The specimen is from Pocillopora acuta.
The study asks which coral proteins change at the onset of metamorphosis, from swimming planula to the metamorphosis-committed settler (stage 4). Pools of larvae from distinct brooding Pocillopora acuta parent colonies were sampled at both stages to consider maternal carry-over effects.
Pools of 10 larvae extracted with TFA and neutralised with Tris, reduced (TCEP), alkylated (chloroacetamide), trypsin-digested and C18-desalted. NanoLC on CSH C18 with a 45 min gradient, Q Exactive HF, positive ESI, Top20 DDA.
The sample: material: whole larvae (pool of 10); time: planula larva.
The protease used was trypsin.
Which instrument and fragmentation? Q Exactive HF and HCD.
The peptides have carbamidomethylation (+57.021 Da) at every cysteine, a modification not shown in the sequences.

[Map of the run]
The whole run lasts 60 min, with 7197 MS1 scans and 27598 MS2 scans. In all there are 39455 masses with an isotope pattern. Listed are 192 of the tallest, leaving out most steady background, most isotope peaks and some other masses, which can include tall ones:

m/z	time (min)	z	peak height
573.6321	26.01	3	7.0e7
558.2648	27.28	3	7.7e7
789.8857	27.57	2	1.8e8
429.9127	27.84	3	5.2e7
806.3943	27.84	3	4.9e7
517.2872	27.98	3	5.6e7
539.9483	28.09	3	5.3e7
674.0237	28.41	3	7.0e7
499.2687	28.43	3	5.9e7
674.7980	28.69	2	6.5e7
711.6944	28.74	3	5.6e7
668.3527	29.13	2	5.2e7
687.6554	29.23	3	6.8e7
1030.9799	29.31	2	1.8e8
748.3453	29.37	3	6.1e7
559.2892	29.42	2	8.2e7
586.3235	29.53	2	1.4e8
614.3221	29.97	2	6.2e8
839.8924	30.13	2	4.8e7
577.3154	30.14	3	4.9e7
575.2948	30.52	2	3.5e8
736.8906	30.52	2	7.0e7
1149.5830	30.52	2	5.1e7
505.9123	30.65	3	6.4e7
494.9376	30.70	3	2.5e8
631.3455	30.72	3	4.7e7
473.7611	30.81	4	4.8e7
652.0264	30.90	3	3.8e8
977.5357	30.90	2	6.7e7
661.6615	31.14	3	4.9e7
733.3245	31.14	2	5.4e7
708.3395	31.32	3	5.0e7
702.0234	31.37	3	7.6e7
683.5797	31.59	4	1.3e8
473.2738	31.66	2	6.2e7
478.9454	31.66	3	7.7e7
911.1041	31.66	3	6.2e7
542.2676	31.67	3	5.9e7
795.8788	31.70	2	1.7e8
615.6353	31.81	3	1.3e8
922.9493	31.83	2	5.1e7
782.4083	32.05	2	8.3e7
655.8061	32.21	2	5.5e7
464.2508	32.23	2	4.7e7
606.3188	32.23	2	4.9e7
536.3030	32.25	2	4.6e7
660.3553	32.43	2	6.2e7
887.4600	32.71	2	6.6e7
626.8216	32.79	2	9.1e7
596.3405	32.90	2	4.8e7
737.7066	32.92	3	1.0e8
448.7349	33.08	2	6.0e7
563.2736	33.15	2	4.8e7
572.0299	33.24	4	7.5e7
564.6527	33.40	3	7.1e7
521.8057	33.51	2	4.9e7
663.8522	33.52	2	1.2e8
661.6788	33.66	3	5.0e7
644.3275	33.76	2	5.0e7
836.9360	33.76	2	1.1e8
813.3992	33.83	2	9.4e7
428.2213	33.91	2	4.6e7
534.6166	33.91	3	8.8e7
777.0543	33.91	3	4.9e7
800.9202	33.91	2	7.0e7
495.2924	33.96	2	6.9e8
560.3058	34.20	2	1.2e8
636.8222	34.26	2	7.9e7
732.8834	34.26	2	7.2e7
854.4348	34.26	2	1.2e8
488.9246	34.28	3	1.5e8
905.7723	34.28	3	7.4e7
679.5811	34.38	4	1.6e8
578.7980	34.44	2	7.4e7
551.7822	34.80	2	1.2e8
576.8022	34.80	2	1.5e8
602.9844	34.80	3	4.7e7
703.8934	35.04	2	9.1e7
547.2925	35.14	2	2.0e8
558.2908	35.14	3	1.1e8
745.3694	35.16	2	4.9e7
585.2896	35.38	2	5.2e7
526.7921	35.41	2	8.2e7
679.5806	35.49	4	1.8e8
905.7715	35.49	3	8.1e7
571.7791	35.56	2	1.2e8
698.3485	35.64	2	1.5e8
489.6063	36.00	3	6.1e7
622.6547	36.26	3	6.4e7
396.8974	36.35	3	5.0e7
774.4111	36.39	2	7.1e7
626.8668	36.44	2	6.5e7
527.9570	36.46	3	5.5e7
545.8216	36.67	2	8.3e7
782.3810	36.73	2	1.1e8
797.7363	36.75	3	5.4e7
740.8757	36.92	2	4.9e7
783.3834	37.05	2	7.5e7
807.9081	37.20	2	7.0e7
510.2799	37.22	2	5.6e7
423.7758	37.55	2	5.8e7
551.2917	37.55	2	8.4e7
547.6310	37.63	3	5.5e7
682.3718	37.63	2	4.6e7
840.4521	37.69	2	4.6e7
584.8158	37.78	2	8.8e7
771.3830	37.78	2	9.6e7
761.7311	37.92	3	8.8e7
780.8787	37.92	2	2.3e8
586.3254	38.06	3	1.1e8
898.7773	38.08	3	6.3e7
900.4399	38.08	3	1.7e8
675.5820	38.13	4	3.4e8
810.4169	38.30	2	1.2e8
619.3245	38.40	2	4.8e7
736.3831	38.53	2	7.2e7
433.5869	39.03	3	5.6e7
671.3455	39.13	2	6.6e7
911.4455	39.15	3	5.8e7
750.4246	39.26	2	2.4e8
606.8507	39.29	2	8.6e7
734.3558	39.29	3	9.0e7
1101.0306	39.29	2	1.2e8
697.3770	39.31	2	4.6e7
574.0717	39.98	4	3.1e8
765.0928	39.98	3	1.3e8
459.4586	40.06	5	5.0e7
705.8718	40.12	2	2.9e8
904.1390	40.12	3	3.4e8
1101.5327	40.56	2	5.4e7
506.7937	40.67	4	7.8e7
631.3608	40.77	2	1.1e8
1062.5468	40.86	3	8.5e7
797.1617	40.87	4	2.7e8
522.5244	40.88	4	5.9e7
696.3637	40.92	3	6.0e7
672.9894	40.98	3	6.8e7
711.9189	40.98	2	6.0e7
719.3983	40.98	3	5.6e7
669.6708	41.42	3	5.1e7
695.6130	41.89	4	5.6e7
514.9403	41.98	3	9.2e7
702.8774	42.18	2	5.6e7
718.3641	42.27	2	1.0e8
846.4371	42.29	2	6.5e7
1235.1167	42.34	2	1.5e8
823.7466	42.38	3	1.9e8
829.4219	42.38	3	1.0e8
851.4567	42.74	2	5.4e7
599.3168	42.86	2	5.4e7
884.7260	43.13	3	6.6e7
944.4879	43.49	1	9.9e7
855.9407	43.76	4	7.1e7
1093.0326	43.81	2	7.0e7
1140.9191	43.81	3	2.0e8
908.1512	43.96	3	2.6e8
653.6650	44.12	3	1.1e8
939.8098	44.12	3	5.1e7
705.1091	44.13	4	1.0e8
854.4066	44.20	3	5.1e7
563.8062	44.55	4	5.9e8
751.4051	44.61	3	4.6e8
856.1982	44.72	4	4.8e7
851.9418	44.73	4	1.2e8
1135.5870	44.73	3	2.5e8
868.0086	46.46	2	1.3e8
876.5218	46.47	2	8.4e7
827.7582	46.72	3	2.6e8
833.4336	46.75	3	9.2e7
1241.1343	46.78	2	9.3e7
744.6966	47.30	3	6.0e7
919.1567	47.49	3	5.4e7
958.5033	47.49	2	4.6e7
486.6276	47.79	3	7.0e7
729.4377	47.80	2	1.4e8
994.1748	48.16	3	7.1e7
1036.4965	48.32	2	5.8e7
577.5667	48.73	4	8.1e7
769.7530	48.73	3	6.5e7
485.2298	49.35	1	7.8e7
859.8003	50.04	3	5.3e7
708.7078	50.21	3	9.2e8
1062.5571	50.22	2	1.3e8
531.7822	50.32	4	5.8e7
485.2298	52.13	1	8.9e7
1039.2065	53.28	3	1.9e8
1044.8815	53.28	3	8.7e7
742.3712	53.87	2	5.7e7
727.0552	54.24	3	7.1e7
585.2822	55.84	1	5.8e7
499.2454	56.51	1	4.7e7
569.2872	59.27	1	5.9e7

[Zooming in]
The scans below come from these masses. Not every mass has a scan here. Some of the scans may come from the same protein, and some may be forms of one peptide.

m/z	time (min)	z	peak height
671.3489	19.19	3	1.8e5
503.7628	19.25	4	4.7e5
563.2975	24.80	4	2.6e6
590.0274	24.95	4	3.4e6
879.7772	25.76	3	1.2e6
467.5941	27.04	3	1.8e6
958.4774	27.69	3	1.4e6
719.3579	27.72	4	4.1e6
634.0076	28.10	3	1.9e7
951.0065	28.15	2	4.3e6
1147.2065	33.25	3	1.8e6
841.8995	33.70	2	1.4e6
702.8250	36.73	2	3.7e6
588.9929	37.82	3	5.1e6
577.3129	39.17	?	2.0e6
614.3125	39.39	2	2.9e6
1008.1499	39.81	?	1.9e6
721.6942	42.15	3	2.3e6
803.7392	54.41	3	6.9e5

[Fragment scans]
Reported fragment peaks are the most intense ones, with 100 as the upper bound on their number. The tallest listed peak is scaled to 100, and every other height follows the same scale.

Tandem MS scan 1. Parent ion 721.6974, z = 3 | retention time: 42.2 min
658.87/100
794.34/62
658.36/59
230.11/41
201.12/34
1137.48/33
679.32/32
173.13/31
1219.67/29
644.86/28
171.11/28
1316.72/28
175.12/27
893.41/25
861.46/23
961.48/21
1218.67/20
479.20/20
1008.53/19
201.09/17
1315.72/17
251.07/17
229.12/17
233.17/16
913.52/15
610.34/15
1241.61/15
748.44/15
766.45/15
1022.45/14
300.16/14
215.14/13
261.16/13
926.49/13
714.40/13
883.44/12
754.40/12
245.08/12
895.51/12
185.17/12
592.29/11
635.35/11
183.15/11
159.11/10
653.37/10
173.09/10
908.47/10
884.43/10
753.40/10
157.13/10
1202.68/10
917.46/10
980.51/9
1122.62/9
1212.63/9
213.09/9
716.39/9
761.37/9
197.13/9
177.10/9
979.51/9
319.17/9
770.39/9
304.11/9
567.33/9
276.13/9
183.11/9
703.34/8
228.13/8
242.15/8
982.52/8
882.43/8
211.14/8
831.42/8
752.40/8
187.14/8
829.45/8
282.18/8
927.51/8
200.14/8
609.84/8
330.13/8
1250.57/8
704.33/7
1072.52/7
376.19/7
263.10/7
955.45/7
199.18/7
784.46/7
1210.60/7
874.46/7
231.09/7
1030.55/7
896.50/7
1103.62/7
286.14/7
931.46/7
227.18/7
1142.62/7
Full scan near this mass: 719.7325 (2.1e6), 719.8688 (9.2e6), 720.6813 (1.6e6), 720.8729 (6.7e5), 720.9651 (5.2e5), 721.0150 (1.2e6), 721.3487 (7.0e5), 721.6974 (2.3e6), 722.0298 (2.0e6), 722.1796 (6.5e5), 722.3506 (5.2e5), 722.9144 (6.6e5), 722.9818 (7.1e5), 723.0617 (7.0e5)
Match: ENKPAIIFIDEVDSLCGSR
Reliability: 99%
Protein: Uncharacterized protein (pdam_00002396, A0A3M6US90, Pocillopora damicornis)
Peak assignments:
175.12  y1
319.17  y3
479.20  y4
592.29  y5
679.32  y6
794.34  y7
893.41  y8
1022.45  y9
1137.48  y10
1250.57  y11
653.37  b6
766.45  b7
913.52  b8
635.35  b6-18
748.44  b7-18
282.18  int(PAI)
376.19  int(FID)
Another precursor seems to contribute: VAEEADDDPPLFFFYTKR (3+, m/z 720.68): b2 171.11, b3 300.16, y6 861.46, y7 1008.53, y9 1218.67, y10 1315.72

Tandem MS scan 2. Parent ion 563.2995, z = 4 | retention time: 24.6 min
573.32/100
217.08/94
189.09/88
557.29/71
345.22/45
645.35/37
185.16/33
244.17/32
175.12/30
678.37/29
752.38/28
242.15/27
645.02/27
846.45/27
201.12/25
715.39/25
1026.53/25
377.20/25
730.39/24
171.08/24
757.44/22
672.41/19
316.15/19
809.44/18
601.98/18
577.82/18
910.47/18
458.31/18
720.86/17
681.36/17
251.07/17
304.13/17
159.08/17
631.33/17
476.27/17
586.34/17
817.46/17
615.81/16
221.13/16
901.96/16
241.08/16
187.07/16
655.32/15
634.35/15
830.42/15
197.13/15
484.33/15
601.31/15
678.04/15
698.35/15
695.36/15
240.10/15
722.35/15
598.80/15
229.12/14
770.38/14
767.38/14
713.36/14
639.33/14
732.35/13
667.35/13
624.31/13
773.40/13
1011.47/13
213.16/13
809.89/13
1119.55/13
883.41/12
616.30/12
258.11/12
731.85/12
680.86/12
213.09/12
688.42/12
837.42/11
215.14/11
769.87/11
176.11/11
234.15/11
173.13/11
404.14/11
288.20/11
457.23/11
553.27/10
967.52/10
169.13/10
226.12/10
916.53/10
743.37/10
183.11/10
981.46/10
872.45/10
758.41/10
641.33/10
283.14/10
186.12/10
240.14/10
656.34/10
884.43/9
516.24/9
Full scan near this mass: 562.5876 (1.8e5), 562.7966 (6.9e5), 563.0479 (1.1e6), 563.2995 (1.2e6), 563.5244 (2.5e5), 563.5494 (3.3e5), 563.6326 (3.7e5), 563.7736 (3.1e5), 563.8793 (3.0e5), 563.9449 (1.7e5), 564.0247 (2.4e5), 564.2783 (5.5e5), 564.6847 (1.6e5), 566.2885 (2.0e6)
Match: SEVLQFDHNKLQHVPVTEK at M+2
Reliability: 98%
Protein: Thypedin (PMEA_00033909, A0AAU9XYD0, Pocillopora meandrina)
Peak assignments:
377.20  y3
476.27  y4
573.32  y5
809.44  y7
715.39  y12^2
846.45  y14^2
910.47  y15^2
645.02  y16^3
678.04  y17^3
217.08  b2
316.15  b3
557.29  b5
656.34  b11^2
901.96  y15-17^2
189.09  a2
645.35  y16^3 isotope
678.37  y17^3 isotope

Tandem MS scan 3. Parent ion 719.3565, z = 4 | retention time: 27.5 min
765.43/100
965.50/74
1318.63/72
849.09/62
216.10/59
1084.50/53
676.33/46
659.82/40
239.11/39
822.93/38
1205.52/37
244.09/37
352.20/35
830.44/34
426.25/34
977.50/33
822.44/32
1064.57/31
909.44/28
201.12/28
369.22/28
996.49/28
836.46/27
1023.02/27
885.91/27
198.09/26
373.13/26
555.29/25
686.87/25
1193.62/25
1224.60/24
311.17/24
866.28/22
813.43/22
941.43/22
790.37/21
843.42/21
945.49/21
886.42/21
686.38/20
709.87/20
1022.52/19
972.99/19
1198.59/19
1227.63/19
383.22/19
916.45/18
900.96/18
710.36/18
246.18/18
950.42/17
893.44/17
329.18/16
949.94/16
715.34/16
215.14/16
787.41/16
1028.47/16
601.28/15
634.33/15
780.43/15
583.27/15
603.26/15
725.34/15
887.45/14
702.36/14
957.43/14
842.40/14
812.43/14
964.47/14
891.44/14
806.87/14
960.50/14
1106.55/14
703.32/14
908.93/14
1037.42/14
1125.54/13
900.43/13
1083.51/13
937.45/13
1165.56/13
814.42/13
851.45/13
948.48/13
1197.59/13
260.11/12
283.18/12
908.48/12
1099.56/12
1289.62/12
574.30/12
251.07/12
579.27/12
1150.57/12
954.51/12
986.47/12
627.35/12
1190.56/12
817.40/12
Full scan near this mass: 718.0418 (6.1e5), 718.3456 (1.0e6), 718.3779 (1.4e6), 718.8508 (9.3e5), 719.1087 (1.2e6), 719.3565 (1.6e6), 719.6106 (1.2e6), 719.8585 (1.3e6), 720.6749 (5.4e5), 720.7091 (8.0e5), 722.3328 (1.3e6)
Match: NTLPSSETVKQELQPDEFPDRSEVK at M+1
Reliability: 80%
Protein: Thypedin (PMEA_00033909, A0AAU9XYD0, Pocillopora meandrina), if the peptide is right
Peak assignments:
246.18  y2
830.44  y7
977.50  y8
1106.55  y9
1318.63  y11
659.82  y11^2
908.93  y15^2
972.99  y16^2
1022.52  y17^2
1224.60  y21^2
849.09  y22^3
216.10  b2
329.18  b3
812.43  y7-18
715.34  y12-17^2
900.43  y15-17^2
964.47  y16-17^2
198.09  b2-18
311.17  b3-18
583.27  b6-17
1197.59  b21-18^2
601.28  int(PSSETV)
813.43  y7-18 isotope
909.44  y15^2 isotope
1023.02  y17^2 isotope

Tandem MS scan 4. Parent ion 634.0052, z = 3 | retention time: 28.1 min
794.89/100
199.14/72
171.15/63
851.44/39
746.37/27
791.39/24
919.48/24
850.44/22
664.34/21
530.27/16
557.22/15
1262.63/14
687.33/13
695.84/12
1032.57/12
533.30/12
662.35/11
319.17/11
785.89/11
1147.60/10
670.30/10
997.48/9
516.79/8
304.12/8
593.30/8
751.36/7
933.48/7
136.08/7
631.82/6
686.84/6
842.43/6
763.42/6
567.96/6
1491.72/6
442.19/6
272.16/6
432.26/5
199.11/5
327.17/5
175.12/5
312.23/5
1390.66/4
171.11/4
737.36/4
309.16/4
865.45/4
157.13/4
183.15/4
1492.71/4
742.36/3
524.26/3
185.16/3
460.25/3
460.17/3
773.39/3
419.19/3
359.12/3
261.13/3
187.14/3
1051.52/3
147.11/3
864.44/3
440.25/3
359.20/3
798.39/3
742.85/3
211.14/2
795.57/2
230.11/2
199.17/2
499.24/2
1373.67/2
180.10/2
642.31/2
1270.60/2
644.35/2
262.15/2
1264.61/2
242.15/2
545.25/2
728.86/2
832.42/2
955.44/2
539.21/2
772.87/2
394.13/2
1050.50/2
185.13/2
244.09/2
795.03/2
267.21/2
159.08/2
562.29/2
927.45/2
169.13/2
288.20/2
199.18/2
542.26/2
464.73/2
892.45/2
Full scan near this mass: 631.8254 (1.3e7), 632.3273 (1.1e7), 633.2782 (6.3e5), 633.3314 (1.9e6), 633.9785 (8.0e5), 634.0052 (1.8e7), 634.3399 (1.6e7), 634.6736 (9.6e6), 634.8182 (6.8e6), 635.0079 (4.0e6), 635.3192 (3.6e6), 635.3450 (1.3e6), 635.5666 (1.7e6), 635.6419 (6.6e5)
Match: VVLPTQDDIKEETIGSR
Reliability: 99%
Protein: Thypedin (PMEA_00033909, A0AAU9XYD0, Pocillopora meandrina)
Peak assignments:
175.12  y1
262.15  y2
319.17  y3
432.26  y4
533.30  y5
662.35  y6
791.39  y7
919.48  y8
460.25  y8^2
1032.57  y9
516.79  y9^2
1147.60  y10
1262.63  y11
631.82  y11^2
695.84  y12^2
1491.72  y13
746.37  y13^2
794.89  y14^2
530.27  y14^3
851.44  y15^2
567.96  y15^3
199.14  b2
312.23  b3
1373.67  y12-17
686.84  y12-18^2
687.33  y12-17^2
737.36  y13-18^2
785.89  y14-18^2
842.43  y15-18^2
892.45  y16-17^2
171.15  a2
171.11  int(IG)
183.15  int(LP-28)
199.11  int(PT)
211.14  int(LP)
230.11  int(TQ)
244.09  int(QD)
272.16  int(TIG)
309.16  int(PTQ-18)
327.17  int(PTQ)
359.12  int(QDD)
440.25  int(LPTQ)
442.19  int(PTQD)
460.17  int(TQDD)
557.22  int(PTQDD)
670.30  int(PTQDDI)

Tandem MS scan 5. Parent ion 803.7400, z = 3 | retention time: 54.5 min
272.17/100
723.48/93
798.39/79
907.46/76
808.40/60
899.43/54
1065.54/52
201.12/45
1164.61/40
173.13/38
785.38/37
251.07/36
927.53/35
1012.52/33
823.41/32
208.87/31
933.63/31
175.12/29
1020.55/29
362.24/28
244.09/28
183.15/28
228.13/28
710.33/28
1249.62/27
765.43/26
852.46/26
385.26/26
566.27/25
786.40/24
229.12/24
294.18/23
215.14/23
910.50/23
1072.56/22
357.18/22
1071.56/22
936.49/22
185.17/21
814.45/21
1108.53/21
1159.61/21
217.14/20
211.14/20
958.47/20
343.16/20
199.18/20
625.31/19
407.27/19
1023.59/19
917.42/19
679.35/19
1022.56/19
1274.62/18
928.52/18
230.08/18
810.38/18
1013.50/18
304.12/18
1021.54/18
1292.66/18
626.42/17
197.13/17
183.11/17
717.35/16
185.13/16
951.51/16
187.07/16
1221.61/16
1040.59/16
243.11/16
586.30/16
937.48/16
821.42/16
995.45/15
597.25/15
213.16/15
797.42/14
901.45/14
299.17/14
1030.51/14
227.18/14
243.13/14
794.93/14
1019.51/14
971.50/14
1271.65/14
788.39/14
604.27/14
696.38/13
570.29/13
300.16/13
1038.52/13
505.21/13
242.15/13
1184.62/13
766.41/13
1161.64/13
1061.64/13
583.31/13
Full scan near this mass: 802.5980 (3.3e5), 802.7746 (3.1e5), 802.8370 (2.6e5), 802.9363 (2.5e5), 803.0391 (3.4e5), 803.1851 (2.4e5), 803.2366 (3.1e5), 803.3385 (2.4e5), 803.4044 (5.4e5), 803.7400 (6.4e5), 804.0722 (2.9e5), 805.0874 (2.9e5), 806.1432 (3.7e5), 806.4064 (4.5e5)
Match: NVQHSLEVINDFLTPMEFFK at M+1
Reliability: 99%
Protein: JmjC domain-containing protein (PMEA_00009243, A0AAU9WQ52, Pocillopora meandrina)
Peak assignments:
294.18  y2
570.29  y4
798.39  y6
899.43  y7
1012.52  y8
1274.62  y10
566.27  b5
679.35  b6
808.40  b7
907.46  b8
1020.55  b9
1249.62  b11
625.31  b11^2
343.16  int(IND)

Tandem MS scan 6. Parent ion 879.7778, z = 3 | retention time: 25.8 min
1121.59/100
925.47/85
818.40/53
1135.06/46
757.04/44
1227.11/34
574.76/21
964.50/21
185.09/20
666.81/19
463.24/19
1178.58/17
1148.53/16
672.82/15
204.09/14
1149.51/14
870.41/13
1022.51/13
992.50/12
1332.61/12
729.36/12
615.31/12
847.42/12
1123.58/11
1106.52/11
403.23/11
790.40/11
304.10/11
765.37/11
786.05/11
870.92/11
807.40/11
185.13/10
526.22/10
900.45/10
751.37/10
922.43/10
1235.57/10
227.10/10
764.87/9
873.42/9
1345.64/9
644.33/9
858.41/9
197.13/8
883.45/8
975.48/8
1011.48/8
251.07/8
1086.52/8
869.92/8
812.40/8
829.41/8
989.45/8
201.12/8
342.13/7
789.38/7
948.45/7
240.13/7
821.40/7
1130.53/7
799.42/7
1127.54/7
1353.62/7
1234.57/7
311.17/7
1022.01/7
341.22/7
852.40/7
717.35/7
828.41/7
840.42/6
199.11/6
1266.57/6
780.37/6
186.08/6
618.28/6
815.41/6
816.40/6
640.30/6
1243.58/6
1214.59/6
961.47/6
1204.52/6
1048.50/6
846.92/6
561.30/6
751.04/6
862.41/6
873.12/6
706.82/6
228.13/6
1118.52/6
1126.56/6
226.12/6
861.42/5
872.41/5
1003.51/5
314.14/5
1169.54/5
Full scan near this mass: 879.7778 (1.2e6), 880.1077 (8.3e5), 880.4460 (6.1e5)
Match: ALPSPEDYGKDNTKPVPVNPDVER
Reliability: 99%
Protein: Microsomal glutathione S-transferase 1 (pdam_00013602, A0A3M6U213, Pocillopora damicornis)
Peak assignments:
403.23  y3
615.31  y5
729.36  y6
828.41  y7
925.47  y8
463.24  y8^2
1121.59  y10
561.30  y10^2
790.40  y14^2
964.50  y17^2
1022.01  y18^2
1086.52  y19^2
1135.06  y20^2
1178.58  y21^2
786.05  y21^3
1227.11  y22^2
818.40  y22^3
185.13  b2
807.40  b15^2
1126.56  y20-17^2
1003.51  b19-17^2
311.17  int(PVN)
342.13  int(PED)
526.22  int(PSPED)
1022.51  y18^2 isotope

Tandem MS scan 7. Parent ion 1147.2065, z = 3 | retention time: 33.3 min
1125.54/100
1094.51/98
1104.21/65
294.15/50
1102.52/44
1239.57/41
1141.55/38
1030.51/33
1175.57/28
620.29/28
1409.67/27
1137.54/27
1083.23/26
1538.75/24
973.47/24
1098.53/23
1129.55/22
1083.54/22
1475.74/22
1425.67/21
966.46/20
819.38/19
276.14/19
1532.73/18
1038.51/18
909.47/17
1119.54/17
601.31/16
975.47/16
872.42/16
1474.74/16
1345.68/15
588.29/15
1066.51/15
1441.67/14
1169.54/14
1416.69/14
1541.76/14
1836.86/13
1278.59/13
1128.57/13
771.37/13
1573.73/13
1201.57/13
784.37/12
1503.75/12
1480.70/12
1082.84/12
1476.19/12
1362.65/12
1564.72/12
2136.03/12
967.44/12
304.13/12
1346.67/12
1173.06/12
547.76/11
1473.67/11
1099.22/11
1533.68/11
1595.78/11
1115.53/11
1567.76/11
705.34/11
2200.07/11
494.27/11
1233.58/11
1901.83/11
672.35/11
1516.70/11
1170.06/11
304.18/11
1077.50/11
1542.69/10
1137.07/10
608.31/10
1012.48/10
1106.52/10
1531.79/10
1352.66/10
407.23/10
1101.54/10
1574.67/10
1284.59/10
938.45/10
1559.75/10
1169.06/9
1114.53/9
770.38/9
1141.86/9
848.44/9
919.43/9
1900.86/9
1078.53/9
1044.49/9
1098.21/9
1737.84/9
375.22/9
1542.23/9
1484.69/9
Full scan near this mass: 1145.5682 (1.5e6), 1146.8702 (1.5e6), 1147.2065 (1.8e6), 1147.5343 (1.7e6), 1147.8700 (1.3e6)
Match: none found

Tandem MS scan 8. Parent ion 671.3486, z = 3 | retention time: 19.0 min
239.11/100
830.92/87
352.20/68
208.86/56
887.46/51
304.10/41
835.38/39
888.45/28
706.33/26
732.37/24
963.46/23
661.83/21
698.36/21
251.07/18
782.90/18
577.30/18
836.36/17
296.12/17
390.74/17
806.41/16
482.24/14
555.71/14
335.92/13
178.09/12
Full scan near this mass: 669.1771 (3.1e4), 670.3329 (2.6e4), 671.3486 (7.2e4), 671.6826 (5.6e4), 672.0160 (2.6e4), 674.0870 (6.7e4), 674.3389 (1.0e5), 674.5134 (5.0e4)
Match: THLPTKEEIKEEATETR
Reliability: 90%
Protein: Thypedin (PMEA_00033909, A0AAU9XYD0, Pocillopora meandrina)
Peak assignments:
577.30  y5
706.33  y6
835.38  y7
482.24  y8^2
830.92  y14^2
887.46  y15^2
239.11  b2
352.20  b3

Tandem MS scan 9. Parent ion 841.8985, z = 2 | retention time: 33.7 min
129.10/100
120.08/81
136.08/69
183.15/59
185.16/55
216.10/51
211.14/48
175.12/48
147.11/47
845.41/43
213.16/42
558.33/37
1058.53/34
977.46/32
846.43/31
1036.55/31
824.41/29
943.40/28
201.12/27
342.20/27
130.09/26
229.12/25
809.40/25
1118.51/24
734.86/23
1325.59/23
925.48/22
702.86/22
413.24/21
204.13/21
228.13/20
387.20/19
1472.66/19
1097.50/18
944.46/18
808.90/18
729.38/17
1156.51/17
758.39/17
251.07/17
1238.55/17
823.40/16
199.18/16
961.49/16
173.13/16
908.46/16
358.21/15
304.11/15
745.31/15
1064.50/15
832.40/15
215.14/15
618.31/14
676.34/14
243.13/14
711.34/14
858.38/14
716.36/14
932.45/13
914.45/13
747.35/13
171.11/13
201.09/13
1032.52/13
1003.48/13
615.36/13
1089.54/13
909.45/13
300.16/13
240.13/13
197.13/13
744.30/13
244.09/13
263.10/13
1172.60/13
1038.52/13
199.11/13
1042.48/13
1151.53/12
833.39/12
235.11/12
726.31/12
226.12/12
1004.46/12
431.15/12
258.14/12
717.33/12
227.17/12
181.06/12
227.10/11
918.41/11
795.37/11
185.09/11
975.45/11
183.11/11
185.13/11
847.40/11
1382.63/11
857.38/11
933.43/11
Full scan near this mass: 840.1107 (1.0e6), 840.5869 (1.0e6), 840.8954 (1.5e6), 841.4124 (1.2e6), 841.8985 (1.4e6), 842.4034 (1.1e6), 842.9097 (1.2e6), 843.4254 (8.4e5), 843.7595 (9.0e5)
Match: PLFSSSSPFDQDVEK
Reliability: 99%
Protein: SH3 domain-containing protein (pdam_00011294, A0A3M6TRA1, Pocillopora damicornis)
Peak assignments:
147.11  y1
618.31  y5
977.46  y8
1064.50  y9
1151.53  y10
1238.55  y11
1325.59  y12
1472.66  y13
211.14  b2
358.21  b3
129.10  y1-18
130.09  y1-17
258.14  y2-18
932.45  b9-18
183.15  a2
833.39  prec-17^2
120.08  imm. F

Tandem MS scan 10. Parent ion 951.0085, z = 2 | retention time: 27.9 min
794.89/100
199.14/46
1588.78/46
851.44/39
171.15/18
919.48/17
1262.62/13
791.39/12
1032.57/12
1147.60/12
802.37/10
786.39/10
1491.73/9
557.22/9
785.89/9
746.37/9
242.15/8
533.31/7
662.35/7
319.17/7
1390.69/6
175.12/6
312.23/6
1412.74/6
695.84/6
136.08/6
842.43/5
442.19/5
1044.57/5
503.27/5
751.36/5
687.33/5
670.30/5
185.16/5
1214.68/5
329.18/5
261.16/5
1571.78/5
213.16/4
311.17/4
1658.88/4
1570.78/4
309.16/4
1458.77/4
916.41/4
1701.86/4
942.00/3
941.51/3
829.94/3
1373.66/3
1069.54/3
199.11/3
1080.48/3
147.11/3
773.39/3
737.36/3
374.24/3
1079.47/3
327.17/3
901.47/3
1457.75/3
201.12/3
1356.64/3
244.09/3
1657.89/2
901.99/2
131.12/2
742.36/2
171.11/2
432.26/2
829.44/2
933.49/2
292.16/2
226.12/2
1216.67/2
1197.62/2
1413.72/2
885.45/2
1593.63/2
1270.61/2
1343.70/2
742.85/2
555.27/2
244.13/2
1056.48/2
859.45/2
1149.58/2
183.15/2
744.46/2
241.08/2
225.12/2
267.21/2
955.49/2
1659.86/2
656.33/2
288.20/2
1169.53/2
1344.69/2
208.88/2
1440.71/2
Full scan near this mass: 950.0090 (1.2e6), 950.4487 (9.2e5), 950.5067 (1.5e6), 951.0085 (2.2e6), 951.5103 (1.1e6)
Match: VVLPTQDDIKEETIGSR at M+1
Reliability: 99%
Protein: Thypedin (PMEA_00033909, A0AAU9XYD0, Pocillopora meandrina)
Peak assignments:
175.12  y1
319.17  y3
432.26  y4
533.31  y5
662.35  y6
791.39  y7
919.48  y8
1032.57  y9
1147.60  y10
1262.62  y11
1390.69  y12
695.84  y12^2
1491.73  y13
746.37  y13^2
1588.78  y14
794.89  y14^2
1701.86  y15
851.44  y15^2
199.14  b2
312.23  b3
901.47  y8-18
1373.66  y12-17
687.33  y12-17^2
737.36  y13-18^2
1570.78  y14-18
785.89  y14-18^2
842.43  y15-18^2
171.15  a2
941.51  prec-18^2
942.00  prec-17^2
171.11  int(IG)
185.16  int(VL-28)
199.11  int(PT)
213.16  int(VL)
244.09  int(QD)
309.16  int(PTQ-18)
327.17  int(PTQ)
442.19  int(PTQD)
557.22  int(PTQDD)
670.30  int(PTQDDI)
786.39  y14-18^2 isotope
1571.78  y14-18 isotope

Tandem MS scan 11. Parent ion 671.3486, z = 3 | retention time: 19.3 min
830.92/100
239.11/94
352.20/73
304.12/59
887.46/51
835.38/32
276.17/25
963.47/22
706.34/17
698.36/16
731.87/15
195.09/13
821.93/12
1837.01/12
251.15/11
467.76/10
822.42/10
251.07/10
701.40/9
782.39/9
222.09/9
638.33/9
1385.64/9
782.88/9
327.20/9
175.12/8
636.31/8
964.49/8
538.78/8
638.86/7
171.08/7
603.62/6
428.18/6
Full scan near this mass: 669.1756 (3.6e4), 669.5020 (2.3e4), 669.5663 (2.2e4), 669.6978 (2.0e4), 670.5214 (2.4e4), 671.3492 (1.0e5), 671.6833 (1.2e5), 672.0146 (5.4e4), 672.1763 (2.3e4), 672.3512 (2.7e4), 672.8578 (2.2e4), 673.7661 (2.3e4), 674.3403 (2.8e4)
The same precursor as scan 8 and at about the same time. Shared peaks include that scan's b2, b3, y6, y7, y14^2 and y15^2.
Match: THLPTKEEIKEEATETR
Reliability: 99%
Protein: Thypedin (PMEA_00033909, A0AAU9XYD0, Pocillopora meandrina)
Peak assignments:
175.12  y1
276.17  y2
706.34  y6
835.38  y7
963.47  y8
538.78  y9^2
731.87  y12^2
782.39  y13^2
830.92  y14^2
887.46  y15^2
239.11  b2
352.20  b3
821.93  y14-18^2
822.42  y14-17^2
251.15  int(HL)
327.20  int(PTK)

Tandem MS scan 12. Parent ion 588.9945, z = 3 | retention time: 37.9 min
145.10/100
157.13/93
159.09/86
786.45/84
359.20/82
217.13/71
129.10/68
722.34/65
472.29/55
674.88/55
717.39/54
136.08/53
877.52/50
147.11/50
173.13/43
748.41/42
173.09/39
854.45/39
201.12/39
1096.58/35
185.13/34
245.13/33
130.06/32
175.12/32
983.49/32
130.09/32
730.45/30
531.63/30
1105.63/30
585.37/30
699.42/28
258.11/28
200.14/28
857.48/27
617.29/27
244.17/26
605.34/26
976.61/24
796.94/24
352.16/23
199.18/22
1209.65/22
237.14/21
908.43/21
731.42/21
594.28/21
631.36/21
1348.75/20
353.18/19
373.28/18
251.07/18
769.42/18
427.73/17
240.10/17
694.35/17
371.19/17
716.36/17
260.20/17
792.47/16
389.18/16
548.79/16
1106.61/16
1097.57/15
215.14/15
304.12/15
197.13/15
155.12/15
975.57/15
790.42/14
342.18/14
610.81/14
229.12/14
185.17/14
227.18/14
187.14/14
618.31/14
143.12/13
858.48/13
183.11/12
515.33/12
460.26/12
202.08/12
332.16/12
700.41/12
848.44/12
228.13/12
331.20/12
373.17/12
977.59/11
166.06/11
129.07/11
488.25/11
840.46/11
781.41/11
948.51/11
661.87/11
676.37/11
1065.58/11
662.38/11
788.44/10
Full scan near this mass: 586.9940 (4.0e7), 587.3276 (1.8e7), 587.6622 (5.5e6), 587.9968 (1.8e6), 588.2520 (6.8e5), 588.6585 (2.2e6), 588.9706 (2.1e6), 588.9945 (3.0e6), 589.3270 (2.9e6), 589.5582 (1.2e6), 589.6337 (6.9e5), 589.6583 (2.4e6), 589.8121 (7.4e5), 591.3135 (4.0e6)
Match: TAPFSGVEVFNKDLLK
Reliability: 90%
Protein: Thypedin (PMEA_00033909, A0AAU9XYD0, Pocillopora meandrina)
Peak assignments:
147.11  y1
260.20  y2
373.28  y3
187.14  y3^2
730.45  y6
877.52  y7
1105.63  y9
631.36  y11^2
1348.75  y12
674.88  y12^2
748.41  y13^2
796.94  y14^2
531.63  y14^3
173.09  b2
129.10  y1-18
130.09  y1-17
145.10  a2
332.16  int(PFS)
373.17  int(SGVE)
389.18  int(PFSG)
488.25  int(PFSGV)
617.29  int(PFSGVE)
Another precursor seems to contribute: AIEQIILEHSDILNR (3+, m/z 588.66): y1 175.12, b2 185.13, y4 515.33, y6 717.39, y7 854.45, y8 983.49, y9 1096.58, y10 1209.65

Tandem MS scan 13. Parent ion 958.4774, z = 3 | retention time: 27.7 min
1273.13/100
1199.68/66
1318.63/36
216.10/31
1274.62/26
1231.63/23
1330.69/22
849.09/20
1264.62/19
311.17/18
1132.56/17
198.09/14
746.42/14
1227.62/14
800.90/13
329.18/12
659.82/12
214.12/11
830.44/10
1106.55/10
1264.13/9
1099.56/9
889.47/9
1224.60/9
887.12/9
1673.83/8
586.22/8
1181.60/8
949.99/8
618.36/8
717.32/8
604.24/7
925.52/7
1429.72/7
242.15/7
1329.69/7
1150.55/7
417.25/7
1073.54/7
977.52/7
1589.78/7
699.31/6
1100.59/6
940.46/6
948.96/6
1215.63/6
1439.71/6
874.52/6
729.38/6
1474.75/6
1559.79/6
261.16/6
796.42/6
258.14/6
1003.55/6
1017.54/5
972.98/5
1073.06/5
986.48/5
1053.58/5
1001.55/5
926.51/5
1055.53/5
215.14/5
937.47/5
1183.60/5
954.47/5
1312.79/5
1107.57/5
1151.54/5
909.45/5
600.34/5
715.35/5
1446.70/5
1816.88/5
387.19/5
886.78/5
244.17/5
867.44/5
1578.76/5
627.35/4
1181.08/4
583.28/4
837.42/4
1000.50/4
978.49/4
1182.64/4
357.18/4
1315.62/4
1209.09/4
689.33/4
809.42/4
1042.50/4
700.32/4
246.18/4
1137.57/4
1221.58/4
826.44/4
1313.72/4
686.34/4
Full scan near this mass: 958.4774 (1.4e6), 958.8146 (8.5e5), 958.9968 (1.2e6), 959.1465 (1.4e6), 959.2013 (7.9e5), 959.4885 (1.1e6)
Match: NTLPSSETVKQELQPDEFPDRSEVK
Reliability: 99%
Protein: Thypedin (PMEA_00033909, A0AAU9XYD0, Pocillopora meandrina)
Peak assignments:
246.18  y2
618.36  y5
830.44  y7
977.52  y8
1106.55  y9
1221.58  y10
1318.63  y11
659.82  y11^2
1446.70  y12
1559.79  y13
1816.88  y15
972.98  y16^2
1073.06  y18^2
1137.57  y19^2
1181.08  y20^2
1224.60  y21^2
1273.13  y22^2
849.09  y22^3
1329.69  y23^2
886.78  y23^3
216.10  b2
329.18  b3
948.96  b17^2
600.34  y5-18
715.35  y12-17^2
1264.13  y22-18^2
1264.62  y22-17^2
198.09  b2-18
311.17  b3-18
583.28  b6-17
940.46  b17-17^2
887.12  y23^3 isotope

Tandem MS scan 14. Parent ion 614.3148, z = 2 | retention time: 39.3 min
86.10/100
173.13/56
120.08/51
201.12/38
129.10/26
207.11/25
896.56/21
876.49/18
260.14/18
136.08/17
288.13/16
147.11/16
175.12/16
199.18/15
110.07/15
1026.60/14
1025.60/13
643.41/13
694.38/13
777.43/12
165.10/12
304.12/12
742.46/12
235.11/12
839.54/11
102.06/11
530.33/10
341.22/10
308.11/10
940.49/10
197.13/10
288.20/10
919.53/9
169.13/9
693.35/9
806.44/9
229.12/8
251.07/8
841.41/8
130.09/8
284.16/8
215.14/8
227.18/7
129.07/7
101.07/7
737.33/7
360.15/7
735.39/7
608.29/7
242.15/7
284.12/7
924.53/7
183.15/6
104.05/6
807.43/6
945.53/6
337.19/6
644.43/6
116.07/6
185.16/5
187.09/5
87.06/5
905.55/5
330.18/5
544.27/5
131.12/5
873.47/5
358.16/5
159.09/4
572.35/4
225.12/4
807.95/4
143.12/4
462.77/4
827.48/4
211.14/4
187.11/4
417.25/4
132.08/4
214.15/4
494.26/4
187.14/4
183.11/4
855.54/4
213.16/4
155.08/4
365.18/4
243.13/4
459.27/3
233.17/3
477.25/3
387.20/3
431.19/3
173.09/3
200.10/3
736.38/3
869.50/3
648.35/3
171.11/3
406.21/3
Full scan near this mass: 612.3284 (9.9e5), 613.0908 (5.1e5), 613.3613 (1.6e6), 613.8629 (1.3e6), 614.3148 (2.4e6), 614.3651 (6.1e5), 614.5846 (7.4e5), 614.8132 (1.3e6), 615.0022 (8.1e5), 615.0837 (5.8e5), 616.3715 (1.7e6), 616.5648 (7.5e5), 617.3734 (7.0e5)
Match: TWVM[+15.9949]SFLTAR
Reliability: 90%
Protein: a variant or close relative of Microsomal glutathione S-transferase 1 (pdam_00013602, A0A3M6U213, Pocillopora damicornis)
Peak assignments:
175.12  y1
694.38  y6
841.41  y7
940.49  y8
288.13  b2
387.20  b3
330.18  y3-17
777.43  y7-64
876.49  y8-64
260.14  a2
86.10  imm. L/I
104.05  imm. M
120.08  imm. F
159.09  imm. W
Another precursor seems to contribute: SLEGPVLLEIR (2+, m/z 613.36): b2 201.12, y2 288.20, y3 417.25, y4 530.33, y5 643.41, y8 896.56, y9 1025.60

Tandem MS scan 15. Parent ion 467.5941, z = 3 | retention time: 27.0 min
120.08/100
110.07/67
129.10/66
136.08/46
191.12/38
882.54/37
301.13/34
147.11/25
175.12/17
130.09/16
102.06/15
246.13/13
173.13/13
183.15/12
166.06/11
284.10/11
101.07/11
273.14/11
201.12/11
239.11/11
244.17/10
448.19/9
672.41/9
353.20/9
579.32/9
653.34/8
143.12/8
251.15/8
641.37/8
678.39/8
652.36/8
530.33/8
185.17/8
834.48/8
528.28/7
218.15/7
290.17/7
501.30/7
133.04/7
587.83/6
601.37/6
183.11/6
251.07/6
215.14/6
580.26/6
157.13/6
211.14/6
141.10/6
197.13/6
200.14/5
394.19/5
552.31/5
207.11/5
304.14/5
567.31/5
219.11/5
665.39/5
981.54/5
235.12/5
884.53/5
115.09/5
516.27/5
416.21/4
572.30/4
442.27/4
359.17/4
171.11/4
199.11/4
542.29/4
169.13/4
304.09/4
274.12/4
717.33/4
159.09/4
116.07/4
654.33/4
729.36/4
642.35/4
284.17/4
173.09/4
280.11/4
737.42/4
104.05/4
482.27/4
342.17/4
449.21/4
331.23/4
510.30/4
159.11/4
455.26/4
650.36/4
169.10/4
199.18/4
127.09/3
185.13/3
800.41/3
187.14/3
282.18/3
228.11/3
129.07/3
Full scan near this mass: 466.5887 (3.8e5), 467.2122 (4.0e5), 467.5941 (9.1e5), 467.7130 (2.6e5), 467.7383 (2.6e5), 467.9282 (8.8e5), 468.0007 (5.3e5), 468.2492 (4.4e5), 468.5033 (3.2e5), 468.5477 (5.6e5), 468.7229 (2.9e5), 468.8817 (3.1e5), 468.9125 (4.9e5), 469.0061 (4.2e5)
Match: AFYHPIAAAQLAK
Reliability: 99%
Protein: Peptidase M1 leukotriene A4 hydrolase/aminopeptidase C-terminal domain-containing protein (pdam_00019849, A0A3M6TKC9, Pocillopora damicornis)
Peak assignments:
147.11  y1
218.15  y2
331.23  y3
530.33  y5
601.37  y6
672.41  y7
882.54  y9
510.30  y10^2
219.11  b2
729.36  b6
800.41  b7
129.10  y1-18
130.09  y1-17
200.14  y2-18
201.12  y2-17
442.27  y4-17
191.12  a2
282.18  int(PIA)
101.07  imm. Q
110.07  imm. H
120.08  imm. F
136.08  imm. Y

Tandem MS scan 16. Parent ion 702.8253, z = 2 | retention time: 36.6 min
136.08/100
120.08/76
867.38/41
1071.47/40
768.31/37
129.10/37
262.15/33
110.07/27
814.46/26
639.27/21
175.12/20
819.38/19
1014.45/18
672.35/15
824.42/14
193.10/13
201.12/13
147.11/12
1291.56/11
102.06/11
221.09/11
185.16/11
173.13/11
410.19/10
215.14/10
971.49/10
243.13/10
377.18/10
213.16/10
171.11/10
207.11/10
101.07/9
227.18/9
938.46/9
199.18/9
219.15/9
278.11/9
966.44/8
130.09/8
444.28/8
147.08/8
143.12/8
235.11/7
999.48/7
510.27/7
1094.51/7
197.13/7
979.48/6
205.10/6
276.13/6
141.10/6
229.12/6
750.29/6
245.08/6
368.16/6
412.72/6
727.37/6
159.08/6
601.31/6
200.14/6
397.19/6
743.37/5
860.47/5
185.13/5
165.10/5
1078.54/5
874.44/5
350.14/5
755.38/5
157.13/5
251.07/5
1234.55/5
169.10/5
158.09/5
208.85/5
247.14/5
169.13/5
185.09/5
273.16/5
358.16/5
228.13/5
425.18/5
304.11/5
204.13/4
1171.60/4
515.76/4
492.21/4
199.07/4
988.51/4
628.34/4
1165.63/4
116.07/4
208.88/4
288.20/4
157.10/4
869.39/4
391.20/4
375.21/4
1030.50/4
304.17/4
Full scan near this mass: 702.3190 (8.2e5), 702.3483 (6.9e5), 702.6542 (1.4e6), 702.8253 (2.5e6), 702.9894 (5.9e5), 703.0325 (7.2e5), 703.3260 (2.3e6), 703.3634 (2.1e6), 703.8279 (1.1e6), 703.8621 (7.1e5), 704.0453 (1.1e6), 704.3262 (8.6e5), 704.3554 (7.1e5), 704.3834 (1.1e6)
Match: LGYGFVEFDDSR
Reliability: 99%
Protein: RRM domain-containing protein (pdam_00007300, A0A3M6V1G2, Pocillopora damicornis)
Peak assignments:
175.12  y1
262.15  y2
377.18  y3
492.21  y4
639.27  y5
768.31  y6
867.38  y7
1014.45  y8
1071.47  y9
1234.55  y10
1291.56  y11
171.11  b2
391.20  b4
158.09  y1-17
750.29  y6-18
425.18  y7-18^2
143.12  a2
193.10  int(GY-28)
201.12  int(VE-28)
205.10  int(GF)
219.15  int(FV-28)
221.09  int(GY)
229.12  int(VE)
247.14  int(FV)
278.11  int(GYG)
368.16  int(YGF)
102.06  imm. E
120.08  imm. F
136.08  imm. Y

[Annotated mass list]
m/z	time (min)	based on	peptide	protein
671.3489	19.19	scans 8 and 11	THLPTKEEIKEEATETR	Thypedin (A0AAU9XYD0)
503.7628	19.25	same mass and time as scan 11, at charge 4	THLPTKEEIKEEATETR	Thypedin (A0AAU9XYD0)
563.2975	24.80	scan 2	SEVLQFDHNKLQHVPVTEK at M+2	Thypedin (A0AAU9XYD0)
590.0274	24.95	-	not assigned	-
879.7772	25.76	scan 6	ALPSPEDYGKDNTKPVPVNPDVER	Microsomal glutathione S-transferase 1 (A0A3M6U213)
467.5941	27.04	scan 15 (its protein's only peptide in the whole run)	AFYHPIAAAQLAK	Peptidase M1 leukotriene A4 hydrolase/aminopeptidase C-terminal domain-containing protein (A0A3M6TKC9) (rests on one peptide)
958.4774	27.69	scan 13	NTLPSSETVKQELQPDEFPDRSEVK	Thypedin (A0AAU9XYD0)
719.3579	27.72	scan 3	NTLPSSETVKQELQPDEFPDRSEVK at M+1 (uncertain)	Thypedin (A0AAU9XYD0), if the peptide is right
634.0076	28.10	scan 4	VVLPTQDDIKEETIGSR	Thypedin (A0AAU9XYD0)
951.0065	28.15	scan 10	VVLPTQDDIKEETIGSR at M+1	Thypedin (A0AAU9XYD0)
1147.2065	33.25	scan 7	not assigned	-
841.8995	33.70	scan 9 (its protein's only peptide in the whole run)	PLFSSSSPFDQDVEK	SH3 domain-containing protein (A0A3M6TRA1) (rests on one peptide)
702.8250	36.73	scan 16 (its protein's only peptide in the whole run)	LGYGFVEFDDSR	RRM domain-containing protein (A0A3M6V1G2) (rests on one peptide)
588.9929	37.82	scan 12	TAPFSGVEVFNKDLLK	Thypedin (A0AAU9XYD0)
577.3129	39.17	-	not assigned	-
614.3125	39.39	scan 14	TWVM[+15.9949]SFLTAR	a variant or close relative of Microsomal glutathione S-transferase 1 (A0A3M6U213)
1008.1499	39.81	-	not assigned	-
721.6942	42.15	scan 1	ENKPAIIFIDEVDSLCGSR	Uncharacterized protein (A0A3M6US90)
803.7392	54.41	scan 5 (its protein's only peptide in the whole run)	NVQHSLEVINDFLTPMEFFK at M+1	JmjC domain-containing protein (A0AAU9WQ52) (rests on one peptide)

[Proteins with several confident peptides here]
- Scans 2, 4, 8, 10, 11, 12 and 13: 5 peptides of Thypedin (PMEA_00033909, A0AAU9XYD0, Pocillopora meandrina). These scans cover residues 28-52, 82-97, 205-223, 300-316 and 457-473 of its 505 residues. Scan 3 may belong here too.
- Scans 6 and 14: 2 peptides of Microsomal glutathione S-transferase 1 (pdam_00013602, A0A3M6U213, Pocillopora damicornis) or of its close relatives.